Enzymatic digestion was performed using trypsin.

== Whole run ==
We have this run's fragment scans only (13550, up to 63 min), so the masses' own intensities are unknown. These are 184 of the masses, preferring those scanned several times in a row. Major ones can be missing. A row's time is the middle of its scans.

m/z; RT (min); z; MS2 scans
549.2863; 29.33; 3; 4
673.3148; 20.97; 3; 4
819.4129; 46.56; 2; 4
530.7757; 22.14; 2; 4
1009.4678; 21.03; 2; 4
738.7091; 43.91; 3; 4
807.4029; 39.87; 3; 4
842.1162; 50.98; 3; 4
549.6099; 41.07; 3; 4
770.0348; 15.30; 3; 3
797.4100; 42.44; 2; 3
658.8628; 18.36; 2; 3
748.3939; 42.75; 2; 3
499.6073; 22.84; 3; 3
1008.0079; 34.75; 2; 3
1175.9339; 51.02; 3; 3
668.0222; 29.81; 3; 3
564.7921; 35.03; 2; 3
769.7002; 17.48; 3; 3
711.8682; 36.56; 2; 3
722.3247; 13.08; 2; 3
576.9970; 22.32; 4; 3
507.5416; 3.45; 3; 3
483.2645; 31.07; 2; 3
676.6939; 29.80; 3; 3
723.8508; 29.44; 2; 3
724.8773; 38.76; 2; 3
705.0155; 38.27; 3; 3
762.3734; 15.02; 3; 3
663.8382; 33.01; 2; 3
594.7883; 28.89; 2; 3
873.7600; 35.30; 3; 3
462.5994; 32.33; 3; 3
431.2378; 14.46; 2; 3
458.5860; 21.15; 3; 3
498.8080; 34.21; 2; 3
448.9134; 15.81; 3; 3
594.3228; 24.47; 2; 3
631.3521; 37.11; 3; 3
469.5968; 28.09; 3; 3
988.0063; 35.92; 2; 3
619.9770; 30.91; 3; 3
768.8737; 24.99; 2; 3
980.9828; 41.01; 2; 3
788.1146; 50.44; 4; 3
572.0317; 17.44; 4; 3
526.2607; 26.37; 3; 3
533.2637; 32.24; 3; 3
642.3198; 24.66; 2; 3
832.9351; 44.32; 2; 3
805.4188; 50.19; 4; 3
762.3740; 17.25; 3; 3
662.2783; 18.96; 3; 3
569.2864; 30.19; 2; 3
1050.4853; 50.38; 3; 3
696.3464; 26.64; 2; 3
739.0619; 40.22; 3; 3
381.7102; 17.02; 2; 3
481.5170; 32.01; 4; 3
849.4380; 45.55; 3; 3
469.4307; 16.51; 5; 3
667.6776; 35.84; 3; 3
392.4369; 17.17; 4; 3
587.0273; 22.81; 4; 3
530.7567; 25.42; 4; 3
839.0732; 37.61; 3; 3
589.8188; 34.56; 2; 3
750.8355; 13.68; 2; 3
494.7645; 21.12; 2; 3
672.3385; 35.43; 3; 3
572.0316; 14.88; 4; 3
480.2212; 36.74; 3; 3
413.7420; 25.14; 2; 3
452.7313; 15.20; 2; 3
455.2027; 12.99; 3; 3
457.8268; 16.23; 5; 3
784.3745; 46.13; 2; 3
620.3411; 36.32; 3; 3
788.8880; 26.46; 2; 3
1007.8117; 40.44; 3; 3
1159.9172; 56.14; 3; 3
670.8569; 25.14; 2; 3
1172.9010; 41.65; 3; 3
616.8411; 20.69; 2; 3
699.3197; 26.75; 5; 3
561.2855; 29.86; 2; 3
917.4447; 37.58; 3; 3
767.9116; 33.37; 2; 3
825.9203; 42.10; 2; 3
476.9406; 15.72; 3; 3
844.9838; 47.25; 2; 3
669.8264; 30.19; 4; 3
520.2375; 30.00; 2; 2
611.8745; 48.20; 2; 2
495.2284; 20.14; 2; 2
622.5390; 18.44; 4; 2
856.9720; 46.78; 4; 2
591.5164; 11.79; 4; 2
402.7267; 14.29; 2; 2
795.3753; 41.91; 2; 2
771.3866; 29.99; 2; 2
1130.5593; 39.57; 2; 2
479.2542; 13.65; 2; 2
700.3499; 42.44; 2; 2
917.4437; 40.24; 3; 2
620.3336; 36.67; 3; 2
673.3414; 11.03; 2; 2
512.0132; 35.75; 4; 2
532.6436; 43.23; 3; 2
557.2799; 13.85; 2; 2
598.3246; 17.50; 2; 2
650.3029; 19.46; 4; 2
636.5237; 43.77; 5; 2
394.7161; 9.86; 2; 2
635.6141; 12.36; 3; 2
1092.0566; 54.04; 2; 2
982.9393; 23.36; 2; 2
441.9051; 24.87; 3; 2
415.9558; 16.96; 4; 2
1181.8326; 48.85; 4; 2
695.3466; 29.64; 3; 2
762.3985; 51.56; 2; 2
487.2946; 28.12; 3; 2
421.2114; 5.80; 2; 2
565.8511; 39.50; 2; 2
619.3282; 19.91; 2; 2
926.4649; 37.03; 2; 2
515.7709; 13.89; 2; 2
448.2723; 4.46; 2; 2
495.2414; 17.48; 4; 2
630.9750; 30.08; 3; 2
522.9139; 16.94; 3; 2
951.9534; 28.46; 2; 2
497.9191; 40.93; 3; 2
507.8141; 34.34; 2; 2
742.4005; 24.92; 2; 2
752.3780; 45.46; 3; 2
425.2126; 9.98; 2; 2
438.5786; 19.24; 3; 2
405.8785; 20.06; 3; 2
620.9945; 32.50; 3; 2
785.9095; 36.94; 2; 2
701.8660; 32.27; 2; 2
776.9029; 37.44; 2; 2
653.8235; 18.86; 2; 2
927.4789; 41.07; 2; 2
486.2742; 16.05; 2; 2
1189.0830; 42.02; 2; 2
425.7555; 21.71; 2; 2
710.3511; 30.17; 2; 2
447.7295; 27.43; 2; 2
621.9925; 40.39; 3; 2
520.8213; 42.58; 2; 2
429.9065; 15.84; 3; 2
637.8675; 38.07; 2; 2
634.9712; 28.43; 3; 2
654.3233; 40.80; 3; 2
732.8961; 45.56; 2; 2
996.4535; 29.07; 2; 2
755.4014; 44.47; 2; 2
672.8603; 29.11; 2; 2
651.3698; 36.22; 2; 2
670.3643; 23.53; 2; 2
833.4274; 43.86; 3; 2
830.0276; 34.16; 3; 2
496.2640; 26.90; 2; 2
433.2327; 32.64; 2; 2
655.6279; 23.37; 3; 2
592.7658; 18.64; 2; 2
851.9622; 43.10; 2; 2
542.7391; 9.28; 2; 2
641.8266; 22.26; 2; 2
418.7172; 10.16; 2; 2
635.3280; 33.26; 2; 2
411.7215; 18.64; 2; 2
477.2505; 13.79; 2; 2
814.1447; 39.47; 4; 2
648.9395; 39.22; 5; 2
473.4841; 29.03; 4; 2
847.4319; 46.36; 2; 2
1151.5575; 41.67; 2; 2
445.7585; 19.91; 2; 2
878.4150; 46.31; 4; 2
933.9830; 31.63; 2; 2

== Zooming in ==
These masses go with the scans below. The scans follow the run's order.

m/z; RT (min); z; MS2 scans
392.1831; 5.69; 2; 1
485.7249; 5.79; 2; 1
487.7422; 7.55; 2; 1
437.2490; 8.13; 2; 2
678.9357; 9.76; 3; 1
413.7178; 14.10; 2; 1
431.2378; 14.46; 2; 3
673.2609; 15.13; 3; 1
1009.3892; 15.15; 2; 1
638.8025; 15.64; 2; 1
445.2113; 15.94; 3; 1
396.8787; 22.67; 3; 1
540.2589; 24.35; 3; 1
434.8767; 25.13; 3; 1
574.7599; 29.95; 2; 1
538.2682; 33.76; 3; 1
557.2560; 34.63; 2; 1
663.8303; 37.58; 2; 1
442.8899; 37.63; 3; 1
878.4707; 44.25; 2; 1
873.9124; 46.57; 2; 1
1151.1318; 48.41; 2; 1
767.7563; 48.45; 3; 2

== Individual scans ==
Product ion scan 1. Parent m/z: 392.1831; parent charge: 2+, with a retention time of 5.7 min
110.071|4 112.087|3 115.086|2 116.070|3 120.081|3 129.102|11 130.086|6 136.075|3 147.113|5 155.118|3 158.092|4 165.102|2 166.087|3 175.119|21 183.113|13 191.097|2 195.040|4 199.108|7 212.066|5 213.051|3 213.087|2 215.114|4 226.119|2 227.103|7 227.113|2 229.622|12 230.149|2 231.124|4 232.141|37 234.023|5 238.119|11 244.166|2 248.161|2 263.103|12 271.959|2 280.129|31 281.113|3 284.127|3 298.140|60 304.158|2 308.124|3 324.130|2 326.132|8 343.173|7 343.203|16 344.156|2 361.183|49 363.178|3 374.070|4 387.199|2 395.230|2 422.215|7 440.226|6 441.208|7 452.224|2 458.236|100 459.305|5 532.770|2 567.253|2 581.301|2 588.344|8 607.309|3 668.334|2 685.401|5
Possible peptides:
- DN[-17.0265]IPEGR: toss-up, 40%
Fragment annotation:
| m/z | ion |
|---|---|
| 458.24 | y4 |
| 298.14 | a3 |
| 361.18 | y3 |
| 232.14 | y2 |
| 175.12 | y1 |
| 229.62 | y4 2+ |
| 326.13 | b3 |
| 227.10 | int(PE) |
| 343.17 | y3-H2O |
| 441.21 | y4-NH3 |
| 199.11 | int(PE-CO) |
| 440.23 | y4-H2O |
| 195.04 | b2-H2O |
| 215.11 | y2-NH3 |
| 158.09 | y1-NH3 |
| 308.12 | b3-H2O |
| 213.05 | b2 |
| 112.09 | immonium R-NH3 |
| 344.16 | y3-NH3 |
| 668.33 | y6 |

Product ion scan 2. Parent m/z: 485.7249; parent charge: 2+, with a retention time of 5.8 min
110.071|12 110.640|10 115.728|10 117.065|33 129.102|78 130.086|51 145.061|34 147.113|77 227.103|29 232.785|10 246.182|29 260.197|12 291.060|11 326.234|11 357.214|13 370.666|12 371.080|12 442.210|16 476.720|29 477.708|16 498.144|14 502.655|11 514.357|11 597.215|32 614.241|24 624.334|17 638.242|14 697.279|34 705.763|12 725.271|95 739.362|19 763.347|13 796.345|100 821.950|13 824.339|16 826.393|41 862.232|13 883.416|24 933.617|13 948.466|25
Possible peptides:
- SGSDEVQVK with a sodium ion in place of a proton (+21.982 Da); the site is not settled: very likely, 90%
Fragment annotation:
| m/z | ion |
|---|---|
| 796.35 | a8 |
| 725.27 | b7 |
| 129.10 | y1-H2O |
| 147.11 | y1 |
| 130.09 | y1-NH3 |
| 826.39 | y7 |
| 697.28 | a7 |
| 145.06 | b2 |
| 117.07 | a2 |
| 597.22 | b6 |
| 246.18 | y2 |
| 476.72 | precursor-H2O 2+ |
| 883.42 | y8 |
| 739.36 | y6 |
| 624.33 | y5 |
| 442.21 | y8 2+ |
| 824.34 | b8 |
| 498.14 | b5 |
| 357.21 | y3-NH3 |

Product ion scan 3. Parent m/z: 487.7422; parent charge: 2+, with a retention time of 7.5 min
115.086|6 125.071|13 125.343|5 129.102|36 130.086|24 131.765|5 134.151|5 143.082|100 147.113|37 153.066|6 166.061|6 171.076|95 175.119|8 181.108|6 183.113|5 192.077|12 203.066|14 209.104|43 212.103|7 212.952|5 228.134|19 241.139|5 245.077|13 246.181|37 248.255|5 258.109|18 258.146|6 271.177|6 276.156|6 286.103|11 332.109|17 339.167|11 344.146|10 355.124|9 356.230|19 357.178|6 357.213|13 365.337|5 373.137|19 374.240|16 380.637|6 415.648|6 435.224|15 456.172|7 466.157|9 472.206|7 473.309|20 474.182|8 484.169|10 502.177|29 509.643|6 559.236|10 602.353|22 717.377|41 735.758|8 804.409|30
Compared with scan 2, this peptide measures about 4.03 Da heavier. Shared peaks include that scan's y1 and y2. Moved by the same mass: that scan's b5 to 502.18.
Possible peptides:
- [+26.0157]-SGSDEVQVK: very likely, 90%
Fragment annotation:
| m/z | ion |
|---|---|
| 143.08 | a2 |
| 171.08 | b2 |
| 717.38 | y6 |
| 246.18 | y2 |
| 147.11 | y1 |
| 129.10 | y1-H2O |
| 804.41 | y7 |
| 502.18 | b5 |
| 130.09 | y1-NH3 |
| 602.35 | y5 |
| 473.31 | y4 |
| 228.13 | int(VQ) |
| 356.23 | y3-H2O |
| 373.14 | b4 |
| 258.11 | b3 |
| 332.11 | int(SDE) |
| 374.24 | y3 |
| 203.07 | int(SD) |
| 357.21 | y3-NH3 |
| 245.08 | int(DE) |
| 339.17 | int(EVQ-H2O) |
| 344.15 | int(DEV) |
| 484.17 | b5-H2O |
| 355.12 | b4-H2O |
| 474.18 | a5 |
| 472.21 | int(DEVQ) |
| 357.18 | int(EVQ) |
| 153.07 | b2-H2O |

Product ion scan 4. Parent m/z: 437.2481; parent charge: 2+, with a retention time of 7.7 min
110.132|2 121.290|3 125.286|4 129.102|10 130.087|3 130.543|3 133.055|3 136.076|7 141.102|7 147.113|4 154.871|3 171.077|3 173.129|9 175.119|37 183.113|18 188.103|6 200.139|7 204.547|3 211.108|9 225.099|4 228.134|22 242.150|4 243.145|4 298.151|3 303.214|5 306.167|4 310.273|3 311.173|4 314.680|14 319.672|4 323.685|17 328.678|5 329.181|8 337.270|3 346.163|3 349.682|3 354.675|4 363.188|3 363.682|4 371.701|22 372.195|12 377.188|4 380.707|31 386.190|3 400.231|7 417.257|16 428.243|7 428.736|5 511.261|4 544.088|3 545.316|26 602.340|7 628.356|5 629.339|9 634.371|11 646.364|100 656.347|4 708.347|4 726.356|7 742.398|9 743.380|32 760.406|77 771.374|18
Possible peptides:
- INTQNKR: near certain, 99%
Fragment annotation:
| m/z | ion |
|---|---|
| 646.36 | y5 |
| 760.41 | y6 |
| 175.12 | y1 |
| 743.38 | y6-NH3 |
| 380.71 | y6 2+ |
| 545.32 | y4 |
| 228.13 | b2 |
| 371.70 | y6-H2O 2+ |
| 323.69 | y5 2+ |
| 417.26 | y3 |
| 314.68 | y5-H2O 2+ |
| 372.20 | y6-NH3 2+ |
| 742.40 | y6-H2O |
| 629.34 | y5-NH3 |
| 211.11 | b2-NH3 |
| 329.18 | b3 |
| 428.24 | precursor-H2O 2+ |
| 200.14 | a2 |
| 400.23 | y3-NH3 |
| 303.21 | y2 |
| 628.36 | y5-H2O |
| 428.74 | precursor-NH3 2+ |
| 243.15 | int(NK) |
| 311.17 | b3-H2O |

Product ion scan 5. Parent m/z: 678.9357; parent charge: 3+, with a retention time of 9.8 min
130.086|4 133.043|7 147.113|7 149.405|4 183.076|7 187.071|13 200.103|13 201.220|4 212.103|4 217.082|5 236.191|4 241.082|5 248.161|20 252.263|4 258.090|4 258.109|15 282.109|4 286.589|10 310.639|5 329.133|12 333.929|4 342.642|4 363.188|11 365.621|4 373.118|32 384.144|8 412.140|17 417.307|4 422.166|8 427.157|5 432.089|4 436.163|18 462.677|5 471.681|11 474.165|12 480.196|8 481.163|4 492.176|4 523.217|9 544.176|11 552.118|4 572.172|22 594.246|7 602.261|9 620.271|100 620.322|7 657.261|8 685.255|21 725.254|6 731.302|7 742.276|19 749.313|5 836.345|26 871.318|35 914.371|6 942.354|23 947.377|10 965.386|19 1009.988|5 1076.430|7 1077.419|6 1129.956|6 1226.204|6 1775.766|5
Possible peptides:
- C[+57.0215]GGHC[+57.0215]IGEAQESEPC[+57.0215]DTK: near certain, 99%
Fragment annotation:
| m/z | ion |
|---|---|
| 620.27 | y5 |
| 871.32 | b8 |
| 373.12 | int(PC[+57.0215]D) |
| 836.35 | y7 |
| 942.35 | b9 |
| 572.17 | b5 |
| 685.26 | b6 |
| 248.16 | y2 |
| 965.39 | y8 |
| 742.28 | b7 |
| 436.16 | b8 2+ |
| 412.14 | b4 |
| 258.11 | int(QE) |
| 200.10 | int(AQ) |
| 187.07 | int(GE) |
| 474.17 | int(SEPC[+57.0215]) |
| 544.18 | a5 |
| 471.68 | b9 2+ |
| 363.19 | y3 |
| 286.59 | b5 2+ |
| 947.38 | y8-H2O |
| 523.22 | y4 |
| 602.26 | y5-H2O |
| 384.14 | a4 |
| 657.26 | a6 |
| 731.30 | y6-H2O |
| 147.11 | y1 |
| 133.04 | a1 |
| 462.68 | b9-H2O 2+ |
| 427.16 | b8-H2O 2+ |
| 217.08 | int(ES) |
| 749.31 | y6 |
| 310.64 | y5 2+ |
| 130.09 | y1-NH3 |
| 258.09 | int(PC[+57.0215]) |

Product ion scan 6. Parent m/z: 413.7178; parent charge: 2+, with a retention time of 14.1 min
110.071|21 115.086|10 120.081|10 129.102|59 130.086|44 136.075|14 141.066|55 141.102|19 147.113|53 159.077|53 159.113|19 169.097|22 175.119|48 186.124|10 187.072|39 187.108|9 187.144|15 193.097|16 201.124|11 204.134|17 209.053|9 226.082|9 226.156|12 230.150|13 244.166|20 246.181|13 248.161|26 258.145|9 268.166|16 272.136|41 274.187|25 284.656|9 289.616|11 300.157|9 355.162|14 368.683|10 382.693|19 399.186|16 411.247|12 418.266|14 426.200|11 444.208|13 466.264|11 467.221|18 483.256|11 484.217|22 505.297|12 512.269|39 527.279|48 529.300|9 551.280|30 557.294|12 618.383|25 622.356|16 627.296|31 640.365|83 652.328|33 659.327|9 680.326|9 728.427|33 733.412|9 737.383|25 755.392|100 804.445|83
Possible peptides:
- ADLSGITK, carrying a sodium ion in place of a proton (+21.982 Da) at an undetermined site: very likely, 90%
Fragment annotation:
| m/z | ion |
|---|---|
| 755.39 | y7 |
| 129.10 | y1-H2O |
| 147.11 | y1 |
| 130.09 | y1-NH3 |
| 652.33 | a7 |
| 248.16 | y2 |
| 618.38 | y6 |
| 737.38 | y7-H2O |
| 418.27 | y4 |
| 230.15 | y2-H2O |
| 505.30 | y5 |
| 201.12 | y4-NH3 2+ |
| 680.33 | b7 |
| 258.15 | int(LSG) |
| 209.05 | b2 |

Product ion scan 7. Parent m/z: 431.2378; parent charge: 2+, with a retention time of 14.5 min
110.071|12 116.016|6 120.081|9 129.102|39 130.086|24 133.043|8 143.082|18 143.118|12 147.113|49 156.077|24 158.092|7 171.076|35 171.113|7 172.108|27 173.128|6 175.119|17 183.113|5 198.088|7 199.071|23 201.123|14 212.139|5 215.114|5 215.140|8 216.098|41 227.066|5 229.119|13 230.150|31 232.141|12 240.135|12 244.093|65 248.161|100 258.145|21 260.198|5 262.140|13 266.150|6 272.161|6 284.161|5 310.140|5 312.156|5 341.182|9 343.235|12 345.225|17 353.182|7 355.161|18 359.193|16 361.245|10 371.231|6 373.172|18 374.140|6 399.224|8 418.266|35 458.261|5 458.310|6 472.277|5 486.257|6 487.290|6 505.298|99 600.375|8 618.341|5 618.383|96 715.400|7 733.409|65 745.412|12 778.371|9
Compared with scan 6, this peptide measures about 35.04 Da heavier. Shared peaks include that scan's y1, y2, y4, y5 and y6. Shifted by that mass: scan 6's b2 to 244.09.
Possible peptides:
- [+57.0215]-ADLSGITK: very likely, 90%
Fragment annotation:
| m/z | ion |
|---|---|
| 248.16 | y2 |
| 505.30 | y5 |
| 618.38 | y6 |
| 733.41 | y7 |
| 244.09 | b2 |
| 147.11 | y1 |
| 216.10 | a2 |
| 129.10 | y1-H2O |
| 418.27 | y4 |
| 230.15 | y2-H2O |
| 130.09 | y1-NH3 |
| 258.15 | int(LSG) |
| 373.17 | int(DLSG) |
| 359.19 | int(SGIT) |
| 201.12 | y4-NH3 2+ |
| 229.12 | int(DL) |
| 343.24 | y3-H2O |
| 240.14 | int(LSG-H2O) |
| 143.12 | int(GI-CO) |
| 361.25 | y3 |
| 215.14 | int(IT) |
| 600.38 | y6-H2O |
| 171.11 | int(GI) |
| 715.40 | y7-H2O |
| 487.29 | y5-H2O |
| 272.16 | int(GIT) |
| 371.23 | int(LSGI) |

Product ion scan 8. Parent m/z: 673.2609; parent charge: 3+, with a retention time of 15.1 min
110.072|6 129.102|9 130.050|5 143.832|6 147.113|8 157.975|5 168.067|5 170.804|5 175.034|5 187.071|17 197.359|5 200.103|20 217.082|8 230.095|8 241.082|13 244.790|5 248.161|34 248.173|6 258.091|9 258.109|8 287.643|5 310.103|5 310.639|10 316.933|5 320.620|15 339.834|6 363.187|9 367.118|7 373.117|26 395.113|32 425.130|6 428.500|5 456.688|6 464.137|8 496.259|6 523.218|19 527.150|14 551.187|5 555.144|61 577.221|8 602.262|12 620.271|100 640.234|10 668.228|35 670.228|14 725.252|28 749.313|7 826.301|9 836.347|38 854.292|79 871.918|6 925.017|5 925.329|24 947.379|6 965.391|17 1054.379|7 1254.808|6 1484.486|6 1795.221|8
Compared with scan 5, the neutral mass is about 17.02 Da lighter. The peaks in common include scan 5's y2, y3, y4, y5, y5 2+, y6, y7 and y8. Shifted by that mass: that scan's b4 to 395.11, b5 to 555.14, b6 to 668.23, b7 to 725.25, b8 to 854.29.
Possible peptides:
- C[+39.9949]GGHC[+57.0215]IGEAQESEPC[+57.0215]DTK: likely, 70%
Fragment annotation:
| m/z | ion |
|---|---|
| 620.27 | y5 |
| 854.29 | b8 |
| 555.14 | b5 |
| 836.35 | y7 |
| 668.23 | b6 |
| 248.16 | y2 |
| 395.11 | b4 |
| 725.25 | b7 |
| 373.12 | int(PC[+57.0215]D) |
| 925.33 | b9 |
| 200.10 | int(AQ) |
| 523.22 | y4 |
| 965.39 | y8 |
| 187.07 | int(GE) |
| 527.15 | a5 |
| 602.26 | y5-H2O |
| 640.23 | a6 |
| 310.64 | y5 2+ |
| 363.19 | y3 |
| 826.30 | a8 |
| 129.10 | y1-H2O |
| 258.09 | int(PC[+57.0215]) |
| 230.10 | int(PC[+57.0215]-CO) |
| 217.08 | int(ES) |
| 258.11 | int(QE) |
| 147.11 | y1 |
| 749.31 | y6 |
| 367.12 | a4 |
| 947.38 | y8-H2O |
| 110.07 | immonium H |

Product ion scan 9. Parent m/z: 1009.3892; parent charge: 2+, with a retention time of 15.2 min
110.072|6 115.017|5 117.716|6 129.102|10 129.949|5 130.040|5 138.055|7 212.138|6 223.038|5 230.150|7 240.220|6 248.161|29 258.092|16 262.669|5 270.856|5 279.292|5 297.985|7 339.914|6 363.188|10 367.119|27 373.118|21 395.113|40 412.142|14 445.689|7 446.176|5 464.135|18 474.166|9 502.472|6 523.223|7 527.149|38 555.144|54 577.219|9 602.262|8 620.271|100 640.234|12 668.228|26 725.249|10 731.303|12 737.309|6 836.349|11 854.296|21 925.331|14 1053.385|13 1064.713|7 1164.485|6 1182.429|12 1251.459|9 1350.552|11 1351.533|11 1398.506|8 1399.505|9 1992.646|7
Relative to scan 5, this peptide measures about 17.02 Da lighter. Recurring here: scan 5's y2, y3, y4, y5 and y7. Shifted by that mass: that scan's b4 to 395.11, b5 to 555.14, b6 to 668.23, b7 to 725.25, b8 to 854.30.
Possible peptides:
- C[+39.9949]GGHC[+57.0215]IGEAQESEPC[+57.0215]DTK: likely, 70%
Fragment annotation:
| m/z | ion |
|---|---|
| 620.27 | y5 |
| 555.14 | b5 |
| 395.11 | b4 |
| 527.15 | a5 |
| 248.16 | y2 |
| 367.12 | a4 |
| 668.23 | b6 |
| 854.30 | b8 |
| 373.12 | int(PC[+57.0215]D) |
| 258.09 | int(PC[+57.0215]) |
| 412.14 | int(GGHC[+57.0215]) |
| 925.33 | b9 |
| 1053.39 | b10 |
| 640.23 | a6 |
| 731.30 | y6-H2O |
| 1182.43 | b11 |
| 836.35 | y7 |
| 1350.55 | y12 |
| 129.10 | y1-H2O |
| 725.25 | b7 |
| 363.19 | y3 |
| 1399.51 | b13 13C |
| 1251.46 | b12-H2O |
| 474.17 | int(SEPC[+57.0215]) |
| 602.26 | y5-H2O |
| 1398.51 | b13 |
| 230.15 | y2-H2O |
| 523.22 | y4 |
| 1164.49 | y10 |
| 110.07 | immonium H |

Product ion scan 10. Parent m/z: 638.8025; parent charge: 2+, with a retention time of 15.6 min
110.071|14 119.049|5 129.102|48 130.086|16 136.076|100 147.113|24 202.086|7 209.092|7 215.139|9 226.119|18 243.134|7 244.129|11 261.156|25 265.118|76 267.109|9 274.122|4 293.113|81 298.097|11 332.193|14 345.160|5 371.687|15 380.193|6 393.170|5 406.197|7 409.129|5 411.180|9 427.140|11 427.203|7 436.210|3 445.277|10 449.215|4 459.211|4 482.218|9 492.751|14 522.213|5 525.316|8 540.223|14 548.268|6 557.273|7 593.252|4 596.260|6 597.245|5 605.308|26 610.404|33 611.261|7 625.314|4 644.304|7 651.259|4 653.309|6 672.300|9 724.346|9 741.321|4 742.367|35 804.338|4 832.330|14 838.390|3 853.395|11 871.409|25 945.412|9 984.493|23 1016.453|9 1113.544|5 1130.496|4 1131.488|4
Possible peptides:
- YEIEHC[+57.0215]LANK: near certain, 99%
Fragment annotation:
| m/z | ion |
|---|---|
| 136.08 | immonium Y |
| 293.11 | b2 |
| 265.12 | a2 |
| 129.10 | y1-H2O |
| 742.37 | y6 |
| 605.31 | y5 |
| 871.41 | y7 |
| 261.16 | y2 |
| 147.11 | y1 |
| 984.49 | y8 |
| 130.09 | y1-NH3 |
| 371.69 | y6 2+ |
| 540.22 | int(IEHC[+57.0215]) |
| 492.75 | y8 2+ |
| 832.33 | b6 |
| 332.19 | y3 |
| 110.07 | immonium H |
| 244.13 | y2-NH3 |
| 427.14 | int(EHC[+57.0215]) |
| 853.40 | y7-H2O |
| 298.10 | int(HC[+57.0215]) |
| 445.28 | y4 |
| 267.11 | int(EH) |
| 672.30 | b5 |
| 945.41 | b7 |
| 482.22 | int(HC[+57.0215]LA) |
| 215.14 | int(EI-CO) |
| 411.18 | int(HC[+57.0215]L) |
| 1016.45 | b8 |
| 644.30 | a5 |
| 406.20 | b3 |
| 427.20 | y7-H2O 2+ |
| 557.27 | y9 2+ |
| 243.13 | int(EI) |
| 380.19 | int(IEH) |
| 548.27 | y9-H2O 2+ |
| 409.13 | int(EHC[+57.0215]-H2O) |
| 345.16 | int(C[+57.0215]LA) |
| 1113.54 | y9 |
| 274.12 | int(C[+57.0215]L) |
| 804.34 | a6 |
| 1130.50 | b9 |
| 436.21 | y7 2+ |

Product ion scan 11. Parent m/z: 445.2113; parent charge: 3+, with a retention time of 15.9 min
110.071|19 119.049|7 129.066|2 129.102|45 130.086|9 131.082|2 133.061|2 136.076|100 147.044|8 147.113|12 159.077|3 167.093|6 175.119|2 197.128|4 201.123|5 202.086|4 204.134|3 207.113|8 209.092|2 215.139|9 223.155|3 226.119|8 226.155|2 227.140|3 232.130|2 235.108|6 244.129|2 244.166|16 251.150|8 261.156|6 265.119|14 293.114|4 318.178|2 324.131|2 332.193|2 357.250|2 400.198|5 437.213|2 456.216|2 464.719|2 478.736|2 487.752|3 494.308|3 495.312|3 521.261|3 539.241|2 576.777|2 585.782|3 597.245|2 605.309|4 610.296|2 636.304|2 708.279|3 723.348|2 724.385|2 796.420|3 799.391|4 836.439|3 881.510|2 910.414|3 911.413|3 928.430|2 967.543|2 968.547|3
Relative to scan 10, the neutral mass is about 57.02 Da heavier. Shared peaks include that scan's b2, y1, y2, y3 and y5. Shifted by that mass, divided by the ion's charge: that scan's y6 to 799.39, y6 2+ to 400.20, y7 to 928.43, y7 2+ to 464.72, y8 2+ to 521.26.
Possible peptides:
- YEIEH[+57.0215]C[+57.0215]LANK: very likely, 90%
Fragment annotation:
| m/z | ion |
|---|---|
| 136.08 | immonium Y |
| 129.10 | y1-H2O |
| 110.07 | immonium H |
| 265.12 | a2 |
| 147.11 | y1 |
| 130.09 | y1-NH3 |
| 261.16 | y2 |
| 400.20 | y6 2+ |
| 799.39 | y6 |
| 293.11 | b2 |
| 605.31 | y5 |
| 521.26 | y8 2+ |
| 585.78 | y9 2+ |
| 911.41 | y7-NH3 |
| 910.41 | y7-H2O |
| 332.19 | y3 |
| 928.43 | y7 |
| 597.25 | int(IEH[+57.0215]C[+57.0215]) |
| 464.72 | y7 2+ |
| 324.13 | int(EH[+57.0215]) |
| 539.24 | int(H[+57.0215]C[+57.0215]LA) |
| 244.13 | y2-NH3 |
| 131.08 | y2 2+ |
| 576.78 | y9-H2O 2+ |
| 437.21 | int(IEH[+57.0215]) |

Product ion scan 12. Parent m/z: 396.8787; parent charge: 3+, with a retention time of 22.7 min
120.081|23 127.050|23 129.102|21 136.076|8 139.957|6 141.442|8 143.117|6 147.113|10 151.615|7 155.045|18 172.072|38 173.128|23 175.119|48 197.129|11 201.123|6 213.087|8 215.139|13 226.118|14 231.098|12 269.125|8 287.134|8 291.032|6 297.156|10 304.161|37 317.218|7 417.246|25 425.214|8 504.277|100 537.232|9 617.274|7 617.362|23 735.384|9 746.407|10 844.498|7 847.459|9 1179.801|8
Possible peptides:
- GNVATEISIER: near certain, 99%
Fragment annotation:
| m/z | ion |
|---|---|
| 504.28 | y4 |
| 175.12 | y1 |
| 172.07 | b2 |
| 304.16 | y2 |
| 417.25 | y3 |
| 173.13 | int(IS-CO) |
| 617.36 | y5 |
| 155.05 | b2-NH3 |
| 231.10 | int(TE) |
| 746.41 | y6 |
| 847.46 | y7 |
| 287.13 | y2-NH3 |
| 425.21 | b5-H2O |
| 213.09 | int(TE-H2O) |
| 201.12 | int(IS) |

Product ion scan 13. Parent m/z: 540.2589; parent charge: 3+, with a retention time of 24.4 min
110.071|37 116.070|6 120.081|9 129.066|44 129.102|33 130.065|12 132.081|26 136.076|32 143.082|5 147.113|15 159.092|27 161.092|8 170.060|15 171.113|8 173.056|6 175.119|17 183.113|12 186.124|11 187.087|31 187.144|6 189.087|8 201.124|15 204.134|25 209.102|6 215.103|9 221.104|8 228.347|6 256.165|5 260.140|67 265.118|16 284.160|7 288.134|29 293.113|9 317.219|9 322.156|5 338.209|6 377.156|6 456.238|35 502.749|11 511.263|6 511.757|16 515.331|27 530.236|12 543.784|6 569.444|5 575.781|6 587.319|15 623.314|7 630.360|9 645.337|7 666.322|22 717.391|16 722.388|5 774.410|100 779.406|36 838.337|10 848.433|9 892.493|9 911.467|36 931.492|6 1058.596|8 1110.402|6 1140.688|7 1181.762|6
Possible peptides:
- TWYEQHGSDLNLR: near certain, 99%
Fragment annotation:
| m/z | ion |
|---|---|
| 774.41 | y7 |
| 260.14 | a2 |
| 110.07 | immonium H |
| 911.47 | y8 |
| 456.24 | y8 2+ |
| 136.08 | immonium Y |
| 288.13 | b2 |
| 159.09 | immonium W |
| 515.33 | y4 |
| 666.32 | y11 2+ |
| 175.12 | y1 |
| 265.12 | int(YE-CO) |
| 717.39 | y6 |
| 511.76 | y9-NH3 2+ |
| 293.11 | int(YE) |
| 630.36 | y5 |
| 511.26 | y9-H2O 2+ |
| 575.78 | y10-H2O 2+ |

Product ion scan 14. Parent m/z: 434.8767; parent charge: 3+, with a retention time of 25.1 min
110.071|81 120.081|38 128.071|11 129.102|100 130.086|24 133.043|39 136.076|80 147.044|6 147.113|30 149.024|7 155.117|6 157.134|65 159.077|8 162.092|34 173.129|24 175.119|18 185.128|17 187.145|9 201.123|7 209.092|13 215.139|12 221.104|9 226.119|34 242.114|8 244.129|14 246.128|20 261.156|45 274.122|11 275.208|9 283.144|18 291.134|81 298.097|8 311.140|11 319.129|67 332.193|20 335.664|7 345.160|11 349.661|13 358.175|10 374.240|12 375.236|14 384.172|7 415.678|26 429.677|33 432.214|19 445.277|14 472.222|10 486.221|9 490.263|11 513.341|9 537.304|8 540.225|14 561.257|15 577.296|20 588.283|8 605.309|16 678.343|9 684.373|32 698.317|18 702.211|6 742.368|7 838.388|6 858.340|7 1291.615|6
Against scan 10, this peptide measures about 26.02 Da heavier. The peaks in common include that scan's y1, y2, y3, y4, y5 and y6. Shifted by that mass: scan 10's b2 to 319.13, b3 to 432.21, b5 to 698.32, b6 to 858.34.
Possible peptides:
- [+26.0157]-YEIEHC[+57.0215]LANK: very likely, 90%
Fragment annotation:
| m/z | ion |
|---|---|
| 129.10 | y1-H2O |
| 110.07 | immonium H |
| 291.13 | a2 |
| 136.08 | immonium Y |
| 319.13 | b2 |
| 157.13 | int(LA-CO) |
| 261.16 | y2 |
| 133.04 | immonium C(cam) |
| 162.09 | a1 |
| 429.68 | b6 2+ |
| 147.11 | y1 |
| 130.09 | y1-NH3 |
| 332.19 | y3 |
| 246.13 | int(C[+57.0215]L-CO) |
| 432.21 | b3 |
| 698.32 | b5 |
| 185.13 | int(LA) |
| 605.31 | y5 |
| 561.26 | b4 |
| 540.23 | int(IEHC[+57.0215]) |
| 445.28 | y4 |
| 244.13 | y2-NH3 |
| 349.66 | b5 2+ |
| 274.12 | int(C[+57.0215]L) |
| 345.16 | int(C[+57.0215]LA) |
| 486.22 | b7 2+ |
| 588.28 | y5-NH3 |
| 298.10 | int(HC[+57.0215]) |
| 742.37 | y6 |
| 858.34 | b6 |

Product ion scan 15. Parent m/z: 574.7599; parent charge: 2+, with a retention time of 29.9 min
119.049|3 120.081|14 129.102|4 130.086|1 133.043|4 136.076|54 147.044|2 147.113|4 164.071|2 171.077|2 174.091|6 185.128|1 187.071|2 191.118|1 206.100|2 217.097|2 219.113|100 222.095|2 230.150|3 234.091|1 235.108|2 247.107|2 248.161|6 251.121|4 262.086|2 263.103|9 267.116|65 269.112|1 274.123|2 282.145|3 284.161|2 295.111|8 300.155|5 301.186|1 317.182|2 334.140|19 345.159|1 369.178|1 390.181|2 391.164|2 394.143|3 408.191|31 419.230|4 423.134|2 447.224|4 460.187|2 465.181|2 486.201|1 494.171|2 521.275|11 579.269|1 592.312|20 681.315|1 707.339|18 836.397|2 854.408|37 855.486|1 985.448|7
Possible peptides:
- YMFDALC[+57.0215]TK: near certain, 99%
Fragment annotation:
| m/z | ion |
|---|---|
| 267.12 | a2 |
| 136.08 | immonium Y |
| 854.41 | y7 |
| 408.19 | y3 |
| 592.31 | y5 |
| 334.14 | int(FDA) |
| 707.34 | y6 |
| 120.08 | immonium F |
| 521.28 | y4 |
| 263.10 | int(FD) |
| 295.11 | b2 |
| 985.45 | y8 |
| 248.16 | y2 |
| 300.16 | int(DAL) |
| 447.22 | int(FDAL) |
| 133.04 | immonium C(cam) |
| 129.10 | y1-H2O |
| 147.11 | y1 |
| 230.15 | y2-H2O |
| 394.14 | int(MFD) |
| 274.12 | int(LC[+57.0215]) |
| 187.07 | int(DA) |
| 262.09 | int(C[+57.0215]T) |
| 390.18 | y3-H2O |
| 460.19 | int(DALC[+57.0215]) |
| 391.16 | y3-NH3 |
| 836.40 | y7-H2O |
| 465.18 | int(MFDA) |
| 235.11 | int(FD-CO) |
| 234.09 | int(C[+57.0215]T-CO) |
| 185.13 | int(AL) |
| 130.09 | y1-NH3 |
| 345.16 | int(ALC[+57.0215]) |

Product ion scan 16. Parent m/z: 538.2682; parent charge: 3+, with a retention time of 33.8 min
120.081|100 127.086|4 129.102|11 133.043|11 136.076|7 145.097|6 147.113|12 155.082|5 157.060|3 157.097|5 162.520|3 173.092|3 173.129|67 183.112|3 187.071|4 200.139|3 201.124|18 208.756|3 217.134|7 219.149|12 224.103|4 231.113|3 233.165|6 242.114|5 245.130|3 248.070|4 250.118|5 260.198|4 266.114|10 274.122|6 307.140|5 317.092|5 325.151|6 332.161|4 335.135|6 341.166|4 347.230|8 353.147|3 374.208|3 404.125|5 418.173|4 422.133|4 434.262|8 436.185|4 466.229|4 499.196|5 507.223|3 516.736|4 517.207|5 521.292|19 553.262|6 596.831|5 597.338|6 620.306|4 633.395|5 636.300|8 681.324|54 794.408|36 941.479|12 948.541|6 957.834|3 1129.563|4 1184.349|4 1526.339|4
Possible peptides:
- SLEGPSTFLC[+57.0215]SSSLK: near certain, 99%
Fragment annotation:
| m/z | ion |
|---|---|
| 120.08 | immonium F |
| 173.13 | a2 |
| 681.32 | y6 |
| 794.41 | y7 |
| 521.29 | y5 |
| 201.12 | b2 |
| 147.11 | y1 |
| 941.48 | y8 |
| 129.10 | y1-H2O |
| 133.04 | immonium C(cam) |
| 434.26 | y4 |
| 347.23 | y3 |
| 274.12 | int(LC[+57.0215]) |
| 553.26 | b6-H2O |
| 155.08 | int(GP) |
| 242.11 | int(GPS) |
| 466.23 | b5-H2O |
| 260.20 | y2 |
| 187.07 | int(EG) |
| 332.16 | y6-H2O 2+ |
| 1129.56 | y10 |
| 422.13 | int(C[+57.0215]SSS) |
| 127.09 | int(GP-CO) |
| 224.10 | int(GPS-H2O) |
| 341.17 | y6 2+ |
| 248.07 | int(C[+57.0215]S) |
| 183.11 | b2-H2O |

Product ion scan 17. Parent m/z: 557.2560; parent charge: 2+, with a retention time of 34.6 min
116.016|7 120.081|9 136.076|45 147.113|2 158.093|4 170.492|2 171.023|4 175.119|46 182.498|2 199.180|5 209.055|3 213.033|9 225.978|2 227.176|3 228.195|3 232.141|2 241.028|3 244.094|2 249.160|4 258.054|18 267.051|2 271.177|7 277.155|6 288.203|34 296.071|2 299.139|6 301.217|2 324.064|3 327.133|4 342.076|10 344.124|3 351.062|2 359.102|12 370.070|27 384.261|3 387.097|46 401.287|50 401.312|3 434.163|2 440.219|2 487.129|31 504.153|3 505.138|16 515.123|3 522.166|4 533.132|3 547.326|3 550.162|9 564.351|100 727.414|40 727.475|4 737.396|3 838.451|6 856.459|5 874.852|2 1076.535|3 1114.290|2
Possible peptides:
- C[+57.0215]N[-17.0265]EYYLLR: very likely, 90%
Fragment annotation:
| m/z | ion |
|---|---|
| 564.35 | y4 |
| 401.29 | y3 |
| 387.10 | b3 |
| 175.12 | y1 |
| 136.08 | immonium Y |
| 727.41 | y5 |
| 288.20 | y2 |
| 370.07 | b3-NH3 |
| 258.05 | b2 |
| 359.10 | a3 |
| 550.16 | b4 |
| 271.18 | y2-NH3 |
| 838.45 | y6-H2O |
| 299.14 | int(YY-CO) |
| 277.16 | int(YL) |
| 856.46 | y6 |
| 199.18 | int(LL-CO) |
| 327.13 | int(YY) |
| 249.16 | int(YL-CO) |
| 158.09 | y1-NH3 |
| 522.17 | a4 |
| 533.13 | b4-NH3 |
| 241.03 | b2-NH3 |
| 384.26 | y3-NH3 |
| 227.18 | int(LL) |
| 547.33 | y4-NH3 |
| 440.22 | int(YYL) |

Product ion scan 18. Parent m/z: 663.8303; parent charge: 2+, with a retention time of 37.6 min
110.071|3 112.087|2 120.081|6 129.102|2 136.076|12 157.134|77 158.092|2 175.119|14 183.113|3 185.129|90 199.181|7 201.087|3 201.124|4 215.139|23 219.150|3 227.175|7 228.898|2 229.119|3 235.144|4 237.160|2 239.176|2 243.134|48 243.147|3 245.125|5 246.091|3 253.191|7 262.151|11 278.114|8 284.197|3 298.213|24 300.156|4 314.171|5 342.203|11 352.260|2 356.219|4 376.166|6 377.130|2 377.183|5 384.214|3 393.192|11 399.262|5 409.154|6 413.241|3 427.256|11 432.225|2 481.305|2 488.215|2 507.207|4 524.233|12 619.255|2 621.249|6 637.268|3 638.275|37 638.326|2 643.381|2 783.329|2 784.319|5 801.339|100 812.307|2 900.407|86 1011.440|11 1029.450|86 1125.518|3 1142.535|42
Possible peptides:
- ALLEVYNMMSR: near certain, 99%
Fragment annotation:
| m/z | ion |
|---|---|
| 801.34 | y6 |
| 185.13 | b2 |
| 900.41 | y7 |
| 1029.45 | y8 |
| 157.13 | a2 |
| 243.13 | int(LE) |
| 1142.54 | y9 |
| 638.28 | y5 |
| 298.21 | b3 |
| 215.14 | int(LE-CO) |
| 175.12 | y1 |
| 524.23 | y4 |
| 136.08 | immonium Y |
| 393.19 | y3 |
| 262.15 | y2 |
| 427.26 | b4 |
| 1011.44 | y8-H2O |
| 342.20 | int(LEV) |
| 278.11 | int(YN) |
| 199.18 | int(LL-CO) |
| 227.18 | int(LL) |
| 621.25 | y5-NH3 |
| 409.15 | int(YNM) |
| 376.17 | y3-NH3 |
| 399.26 | a4 |
| 784.32 | y6-NH3 |
| 245.13 | y2-NH3 |
| 377.18 | int(VYN) |
| 201.12 | int(EV-CO) |
| 356.22 | int(LLE) |
| 507.21 | y4-NH3 |
| 246.09 | int(NM) |
| 1125.52 | y9-NH3 |
| 229.12 | int(EV) |
| 783.33 | y6-H2O |
| 158.09 | y1-NH3 |
| 377.13 | int(NMM) |
| 112.09 | immonium R-NH3 |

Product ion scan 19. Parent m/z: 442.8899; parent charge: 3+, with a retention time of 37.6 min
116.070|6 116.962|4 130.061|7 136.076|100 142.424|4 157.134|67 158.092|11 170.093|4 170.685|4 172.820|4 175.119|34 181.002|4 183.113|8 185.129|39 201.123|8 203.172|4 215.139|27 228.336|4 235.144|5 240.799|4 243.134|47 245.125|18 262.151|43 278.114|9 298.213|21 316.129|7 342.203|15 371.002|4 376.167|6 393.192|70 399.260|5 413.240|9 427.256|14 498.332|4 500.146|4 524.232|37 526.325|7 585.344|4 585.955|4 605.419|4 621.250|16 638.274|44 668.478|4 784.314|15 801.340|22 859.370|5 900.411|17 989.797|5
Same neutral mass as scan 18, in a different charge state and at about the same time. Shared peaks include scan 18's b4, y1, y2, y3, y4, y5, y6 and y7.
Possible peptides:
- ALLEVYNMMSR: near certain, 99%
Fragment annotation:
| m/z | ion |
|---|---|
| 136.08 | immonium Y |
| 393.19 | y3 |
| 157.13 | a2 |
| 243.13 | int(LE) |
| 638.27 | y5 |
| 262.15 | y2 |
| 185.13 | b2 |
| 524.23 | y4 |
| 175.12 | y1 |
| 215.14 | int(LE-CO) |
| 801.34 | y6 |
| 298.21 | b3 |
| 245.13 | y2-NH3 |
| 900.41 | y7 |
| 621.25 | y5-NH3 |
| 784.31 | y6-NH3 |
| 342.20 | int(LEV) |
| 427.26 | b4 |
| 158.09 | y1-NH3 |
| 278.11 | int(YN) |
| 526.33 | b5 |
| 376.17 | y3-NH3 |
| 399.26 | a4 |
| 498.33 | a5 |

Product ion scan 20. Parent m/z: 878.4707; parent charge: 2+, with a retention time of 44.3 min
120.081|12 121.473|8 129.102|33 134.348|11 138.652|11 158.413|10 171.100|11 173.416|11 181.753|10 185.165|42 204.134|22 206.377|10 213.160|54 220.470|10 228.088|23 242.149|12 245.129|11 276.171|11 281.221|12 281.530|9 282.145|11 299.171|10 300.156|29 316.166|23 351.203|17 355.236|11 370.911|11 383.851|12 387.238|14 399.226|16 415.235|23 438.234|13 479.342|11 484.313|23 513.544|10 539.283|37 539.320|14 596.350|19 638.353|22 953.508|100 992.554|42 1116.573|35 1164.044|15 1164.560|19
Possible peptides:
- VLEGLQYPFAVTSFGK: near certain, 99%
Fragment annotation:
| m/z | ion |
|---|---|
| 953.51 | y9 |
| 213.16 | b2 |
| 185.17 | a2 |
| 539.28 | y5 |
| 1116.57 | y10 |
| 129.10 | y1-H2O |
| 300.16 | int(LEG) |
| 415.24 | int(PFAV) |
| 316.17 | int(PFA) |
| 638.35 | y6 |
| 204.13 | y2 |
| 351.20 | y3 |
| 399.23 | b4 |
| 438.23 | y4 |
| 120.08 | immonium F |
| 242.15 | int(LQ) |
| 245.13 | int(PF) |
| 282.15 | int(LEG-H2O) |
| 299.17 | int(GLQ) |

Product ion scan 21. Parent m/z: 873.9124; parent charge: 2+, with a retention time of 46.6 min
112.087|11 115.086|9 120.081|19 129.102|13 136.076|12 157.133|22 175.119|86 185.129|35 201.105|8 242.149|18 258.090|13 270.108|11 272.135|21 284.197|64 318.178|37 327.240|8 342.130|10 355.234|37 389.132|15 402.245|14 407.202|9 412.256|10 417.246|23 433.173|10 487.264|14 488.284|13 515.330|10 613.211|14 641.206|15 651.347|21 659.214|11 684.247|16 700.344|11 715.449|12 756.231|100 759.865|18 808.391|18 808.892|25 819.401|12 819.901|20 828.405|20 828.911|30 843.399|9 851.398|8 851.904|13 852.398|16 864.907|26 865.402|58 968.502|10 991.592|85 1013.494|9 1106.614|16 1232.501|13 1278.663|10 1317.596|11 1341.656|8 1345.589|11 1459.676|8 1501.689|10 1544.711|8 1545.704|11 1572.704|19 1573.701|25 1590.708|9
Possible peptides:
- MPC[+57.0215]TEDYLSLILNR, carrying a sodium ion in place of a proton (+21.982 Da) at an undetermined site: very likely, 90%
Fragment annotation:
| m/z | ion |
|---|---|
| 756.23 | b6 |
| 175.12 | y1 |
| 991.59 | y8 |
| 865.40 | precursor-NH3 2+ |
| 864.91 | precursor-H2O 2+ |
| 1573.70 | b13 13C |
| 808.89 | y13 2+ 13C |
| 272.14 | y2-NH3 |
| 1572.70 | b13 |
| 808.39 | y13 2+ |
| 759.87 | y12 2+ |
| 1106.61 | y9 |
| 641.21 | b5 |
| 389.13 | b3 |
| 613.21 | a5 |
| 402.25 | y3 |
| 258.09 | int(PC[+57.0215]) |
| 1232.50 | b10 |
| 136.08 | immonium Y |
| 715.45 | y6 |
| 1545.70 | a13 13C |
| 1345.59 | b11 |
| 112.09 | immonium R-NH3 |
| 1501.69 | y12-NH3 |
| 515.33 | y4 |
| 201.11 | a2 |
| 1544.71 | a13 |
| 1341.66 | y11-NH3 |

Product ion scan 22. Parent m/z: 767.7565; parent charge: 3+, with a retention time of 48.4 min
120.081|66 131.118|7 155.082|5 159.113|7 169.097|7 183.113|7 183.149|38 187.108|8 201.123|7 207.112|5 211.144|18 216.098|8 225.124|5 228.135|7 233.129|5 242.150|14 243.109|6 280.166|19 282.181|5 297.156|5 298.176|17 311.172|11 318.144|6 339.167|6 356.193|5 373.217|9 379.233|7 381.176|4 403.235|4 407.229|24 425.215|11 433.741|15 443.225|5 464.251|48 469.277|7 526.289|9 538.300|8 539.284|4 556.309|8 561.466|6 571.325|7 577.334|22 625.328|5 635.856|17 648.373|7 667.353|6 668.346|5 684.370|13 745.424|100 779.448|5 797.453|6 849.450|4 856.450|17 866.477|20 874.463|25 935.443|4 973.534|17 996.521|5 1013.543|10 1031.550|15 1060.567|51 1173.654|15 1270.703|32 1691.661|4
Possible peptides:
- LQGGLSQLSFPLSVEPALGPYK: near certain, 99%
Fragment annotation:
| m/z | ion |
|---|---|
| 745.42 | y7 |
| 120.08 | immonium F |
| 1060.57 | y10 |
| 464.25 | y4 |
| 183.15 | int(PL-CO) |
| 1270.70 | y12 |
| 874.46 | y8 |
| 407.23 | y3 |
| 577.33 | y5 |
| 866.48 | b9-H2O |
| 280.17 | int(PLS-H2O) |
| 211.14 | int(PL) |
| 298.18 | int(PLS) |
| 635.86 | y12 2+ |
| 973.53 | y9 |
| 856.45 | y8-H2O |
| 1173.65 | y11 |
| 1031.55 | b10 |
| 242.15 | b2 |
| 684.37 | b7 |
| 1013.54 | b10-H2O |
| 373.22 | y7 2+ |
| 526.29 | int(PLSVE) |
| 556.31 | b6 |
| 538.30 | b6-H2O |
| 187.11 | int(SV) |
| 216.10 | int(SQ) |
| 228.14 | int(GGL) |
| 201.12 | int(LS) |
| 648.37 | y6 |
| 159.11 | int(SV-CO) |
| 183.11 | int(LS-H2O) |
| 169.10 | int(PA) |
| 469.28 | b5 |
| 339.17 | b4-NH3 |
| 797.45 | b8 |
| 318.14 | int(GPY) |
| 243.11 | int(QGG) |
| 155.08 | int(GP) |
| 282.18 | int(PAL) |
| 225.12 | b2-NH3 |
| 356.19 | b4 |
| 779.45 | b8-H2O |
| 539.28 | b6-NH3 |

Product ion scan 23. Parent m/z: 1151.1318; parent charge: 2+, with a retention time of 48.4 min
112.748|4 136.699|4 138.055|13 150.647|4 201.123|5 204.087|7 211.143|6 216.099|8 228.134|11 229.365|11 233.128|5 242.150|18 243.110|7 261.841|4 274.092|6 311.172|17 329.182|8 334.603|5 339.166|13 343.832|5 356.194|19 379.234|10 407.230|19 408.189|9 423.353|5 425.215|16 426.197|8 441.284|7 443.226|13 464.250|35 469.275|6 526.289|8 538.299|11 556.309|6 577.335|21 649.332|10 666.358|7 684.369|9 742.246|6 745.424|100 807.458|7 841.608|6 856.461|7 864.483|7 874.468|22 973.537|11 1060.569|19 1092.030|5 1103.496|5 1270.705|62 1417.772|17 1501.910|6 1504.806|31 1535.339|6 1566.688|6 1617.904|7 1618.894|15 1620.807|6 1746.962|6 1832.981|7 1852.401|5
Same neutral mass as scan 22, at another charge and at about the same time. Recurring here: scan 22's y3, y4, y5, y7, y8, y9, y10 and y12.
Possible peptides:
- LQGGLSQLSFPLSVEPALGPYK: near certain, 99%
Fragment annotation:
| m/z | ion |
|---|---|
| 745.42 | y7 |
| 1270.71 | y12 |
| 464.25 | y4 |
| 1504.81 | y14 |
| 874.47 | y8 |
| 577.34 | y5 |
| 356.19 | b4 |
| 1060.57 | y10 |
| 407.23 | y3 |
| 242.15 | b2 |
| 311.17 | int(LSQ-H2O) |
| 1417.77 | y13 |
| 339.17 | b4-NH3 |
| 538.30 | b6-H2O |
| 228.13 | int(GGL) |
| 973.54 | y9 |
| 684.37 | b7 |
| 526.29 | int(PLSVE) |
| 216.10 | int(SQ) |
| 329.18 | int(LSQ) |
| 441.28 | a5 |
| 666.36 | b7-H2O |
| 243.11 | int(QGG) |
| 856.46 | y8-H2O |
| 1832.98 | y17 |
| 1617.90 | y15 |
| 556.31 | b6 |
| 211.14 | int(PL) |
| 469.28 | b5 |
| 201.12 | int(LS) |

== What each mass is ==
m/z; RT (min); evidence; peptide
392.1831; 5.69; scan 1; DN[-17.0265]IPEGR (only a guess)
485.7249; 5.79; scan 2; SGSDEVQVK with a sodium ion in place of a proton (+21.982 Da) (unlocalised)
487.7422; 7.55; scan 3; [+26.0157]-SGSDEVQVK
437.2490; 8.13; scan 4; INTQNKR
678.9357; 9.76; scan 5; C[+57.0215]GGHC[+57.0215]IGEAQESEPC[+57.0215]DTK
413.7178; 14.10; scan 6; ADLSGITK, carrying a sodium ion in place of a proton (+21.982 Da) at an undetermined site
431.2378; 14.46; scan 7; [+57.0215]-ADLSGITK
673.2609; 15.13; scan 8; C[+39.9949]GGHC[+57.0215]IGEAQESEPC[+57.0215]DTK (uncertain)
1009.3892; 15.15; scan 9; C[+39.9949]GGHC[+57.0215]IGEAQESEPC[+57.0215]DTK (uncertain)
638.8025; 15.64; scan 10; YEIEHC[+57.0215]LANK
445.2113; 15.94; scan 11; YEIEH[+57.0215]C[+57.0215]LANK
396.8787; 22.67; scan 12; GNVATEISIER
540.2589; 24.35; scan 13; TWYEQHGSDLNLR
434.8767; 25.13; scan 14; [+26.0157]-YEIEHC[+57.0215]LANK
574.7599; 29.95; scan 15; YMFDALC[+57.0215]TK
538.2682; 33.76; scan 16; SLEGPSTFLC[+57.0215]SSSLK
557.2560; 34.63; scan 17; C[+57.0215]N[-17.0265]EYYLLR
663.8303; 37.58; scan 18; ALLEVYNMMSR
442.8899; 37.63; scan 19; ALLEVYNMMSR
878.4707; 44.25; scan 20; VLEGLQYPFAVTSFGK
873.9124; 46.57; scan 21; MPC[+57.0215]TEDYLSLILNR with a sodium ion in place of a proton (+21.982 Da); the site is not settled
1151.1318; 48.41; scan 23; LQGGLSQLSFPLSVEPALGPYK
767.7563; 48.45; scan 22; LQGGLSQLSFPLSVEPALGPYK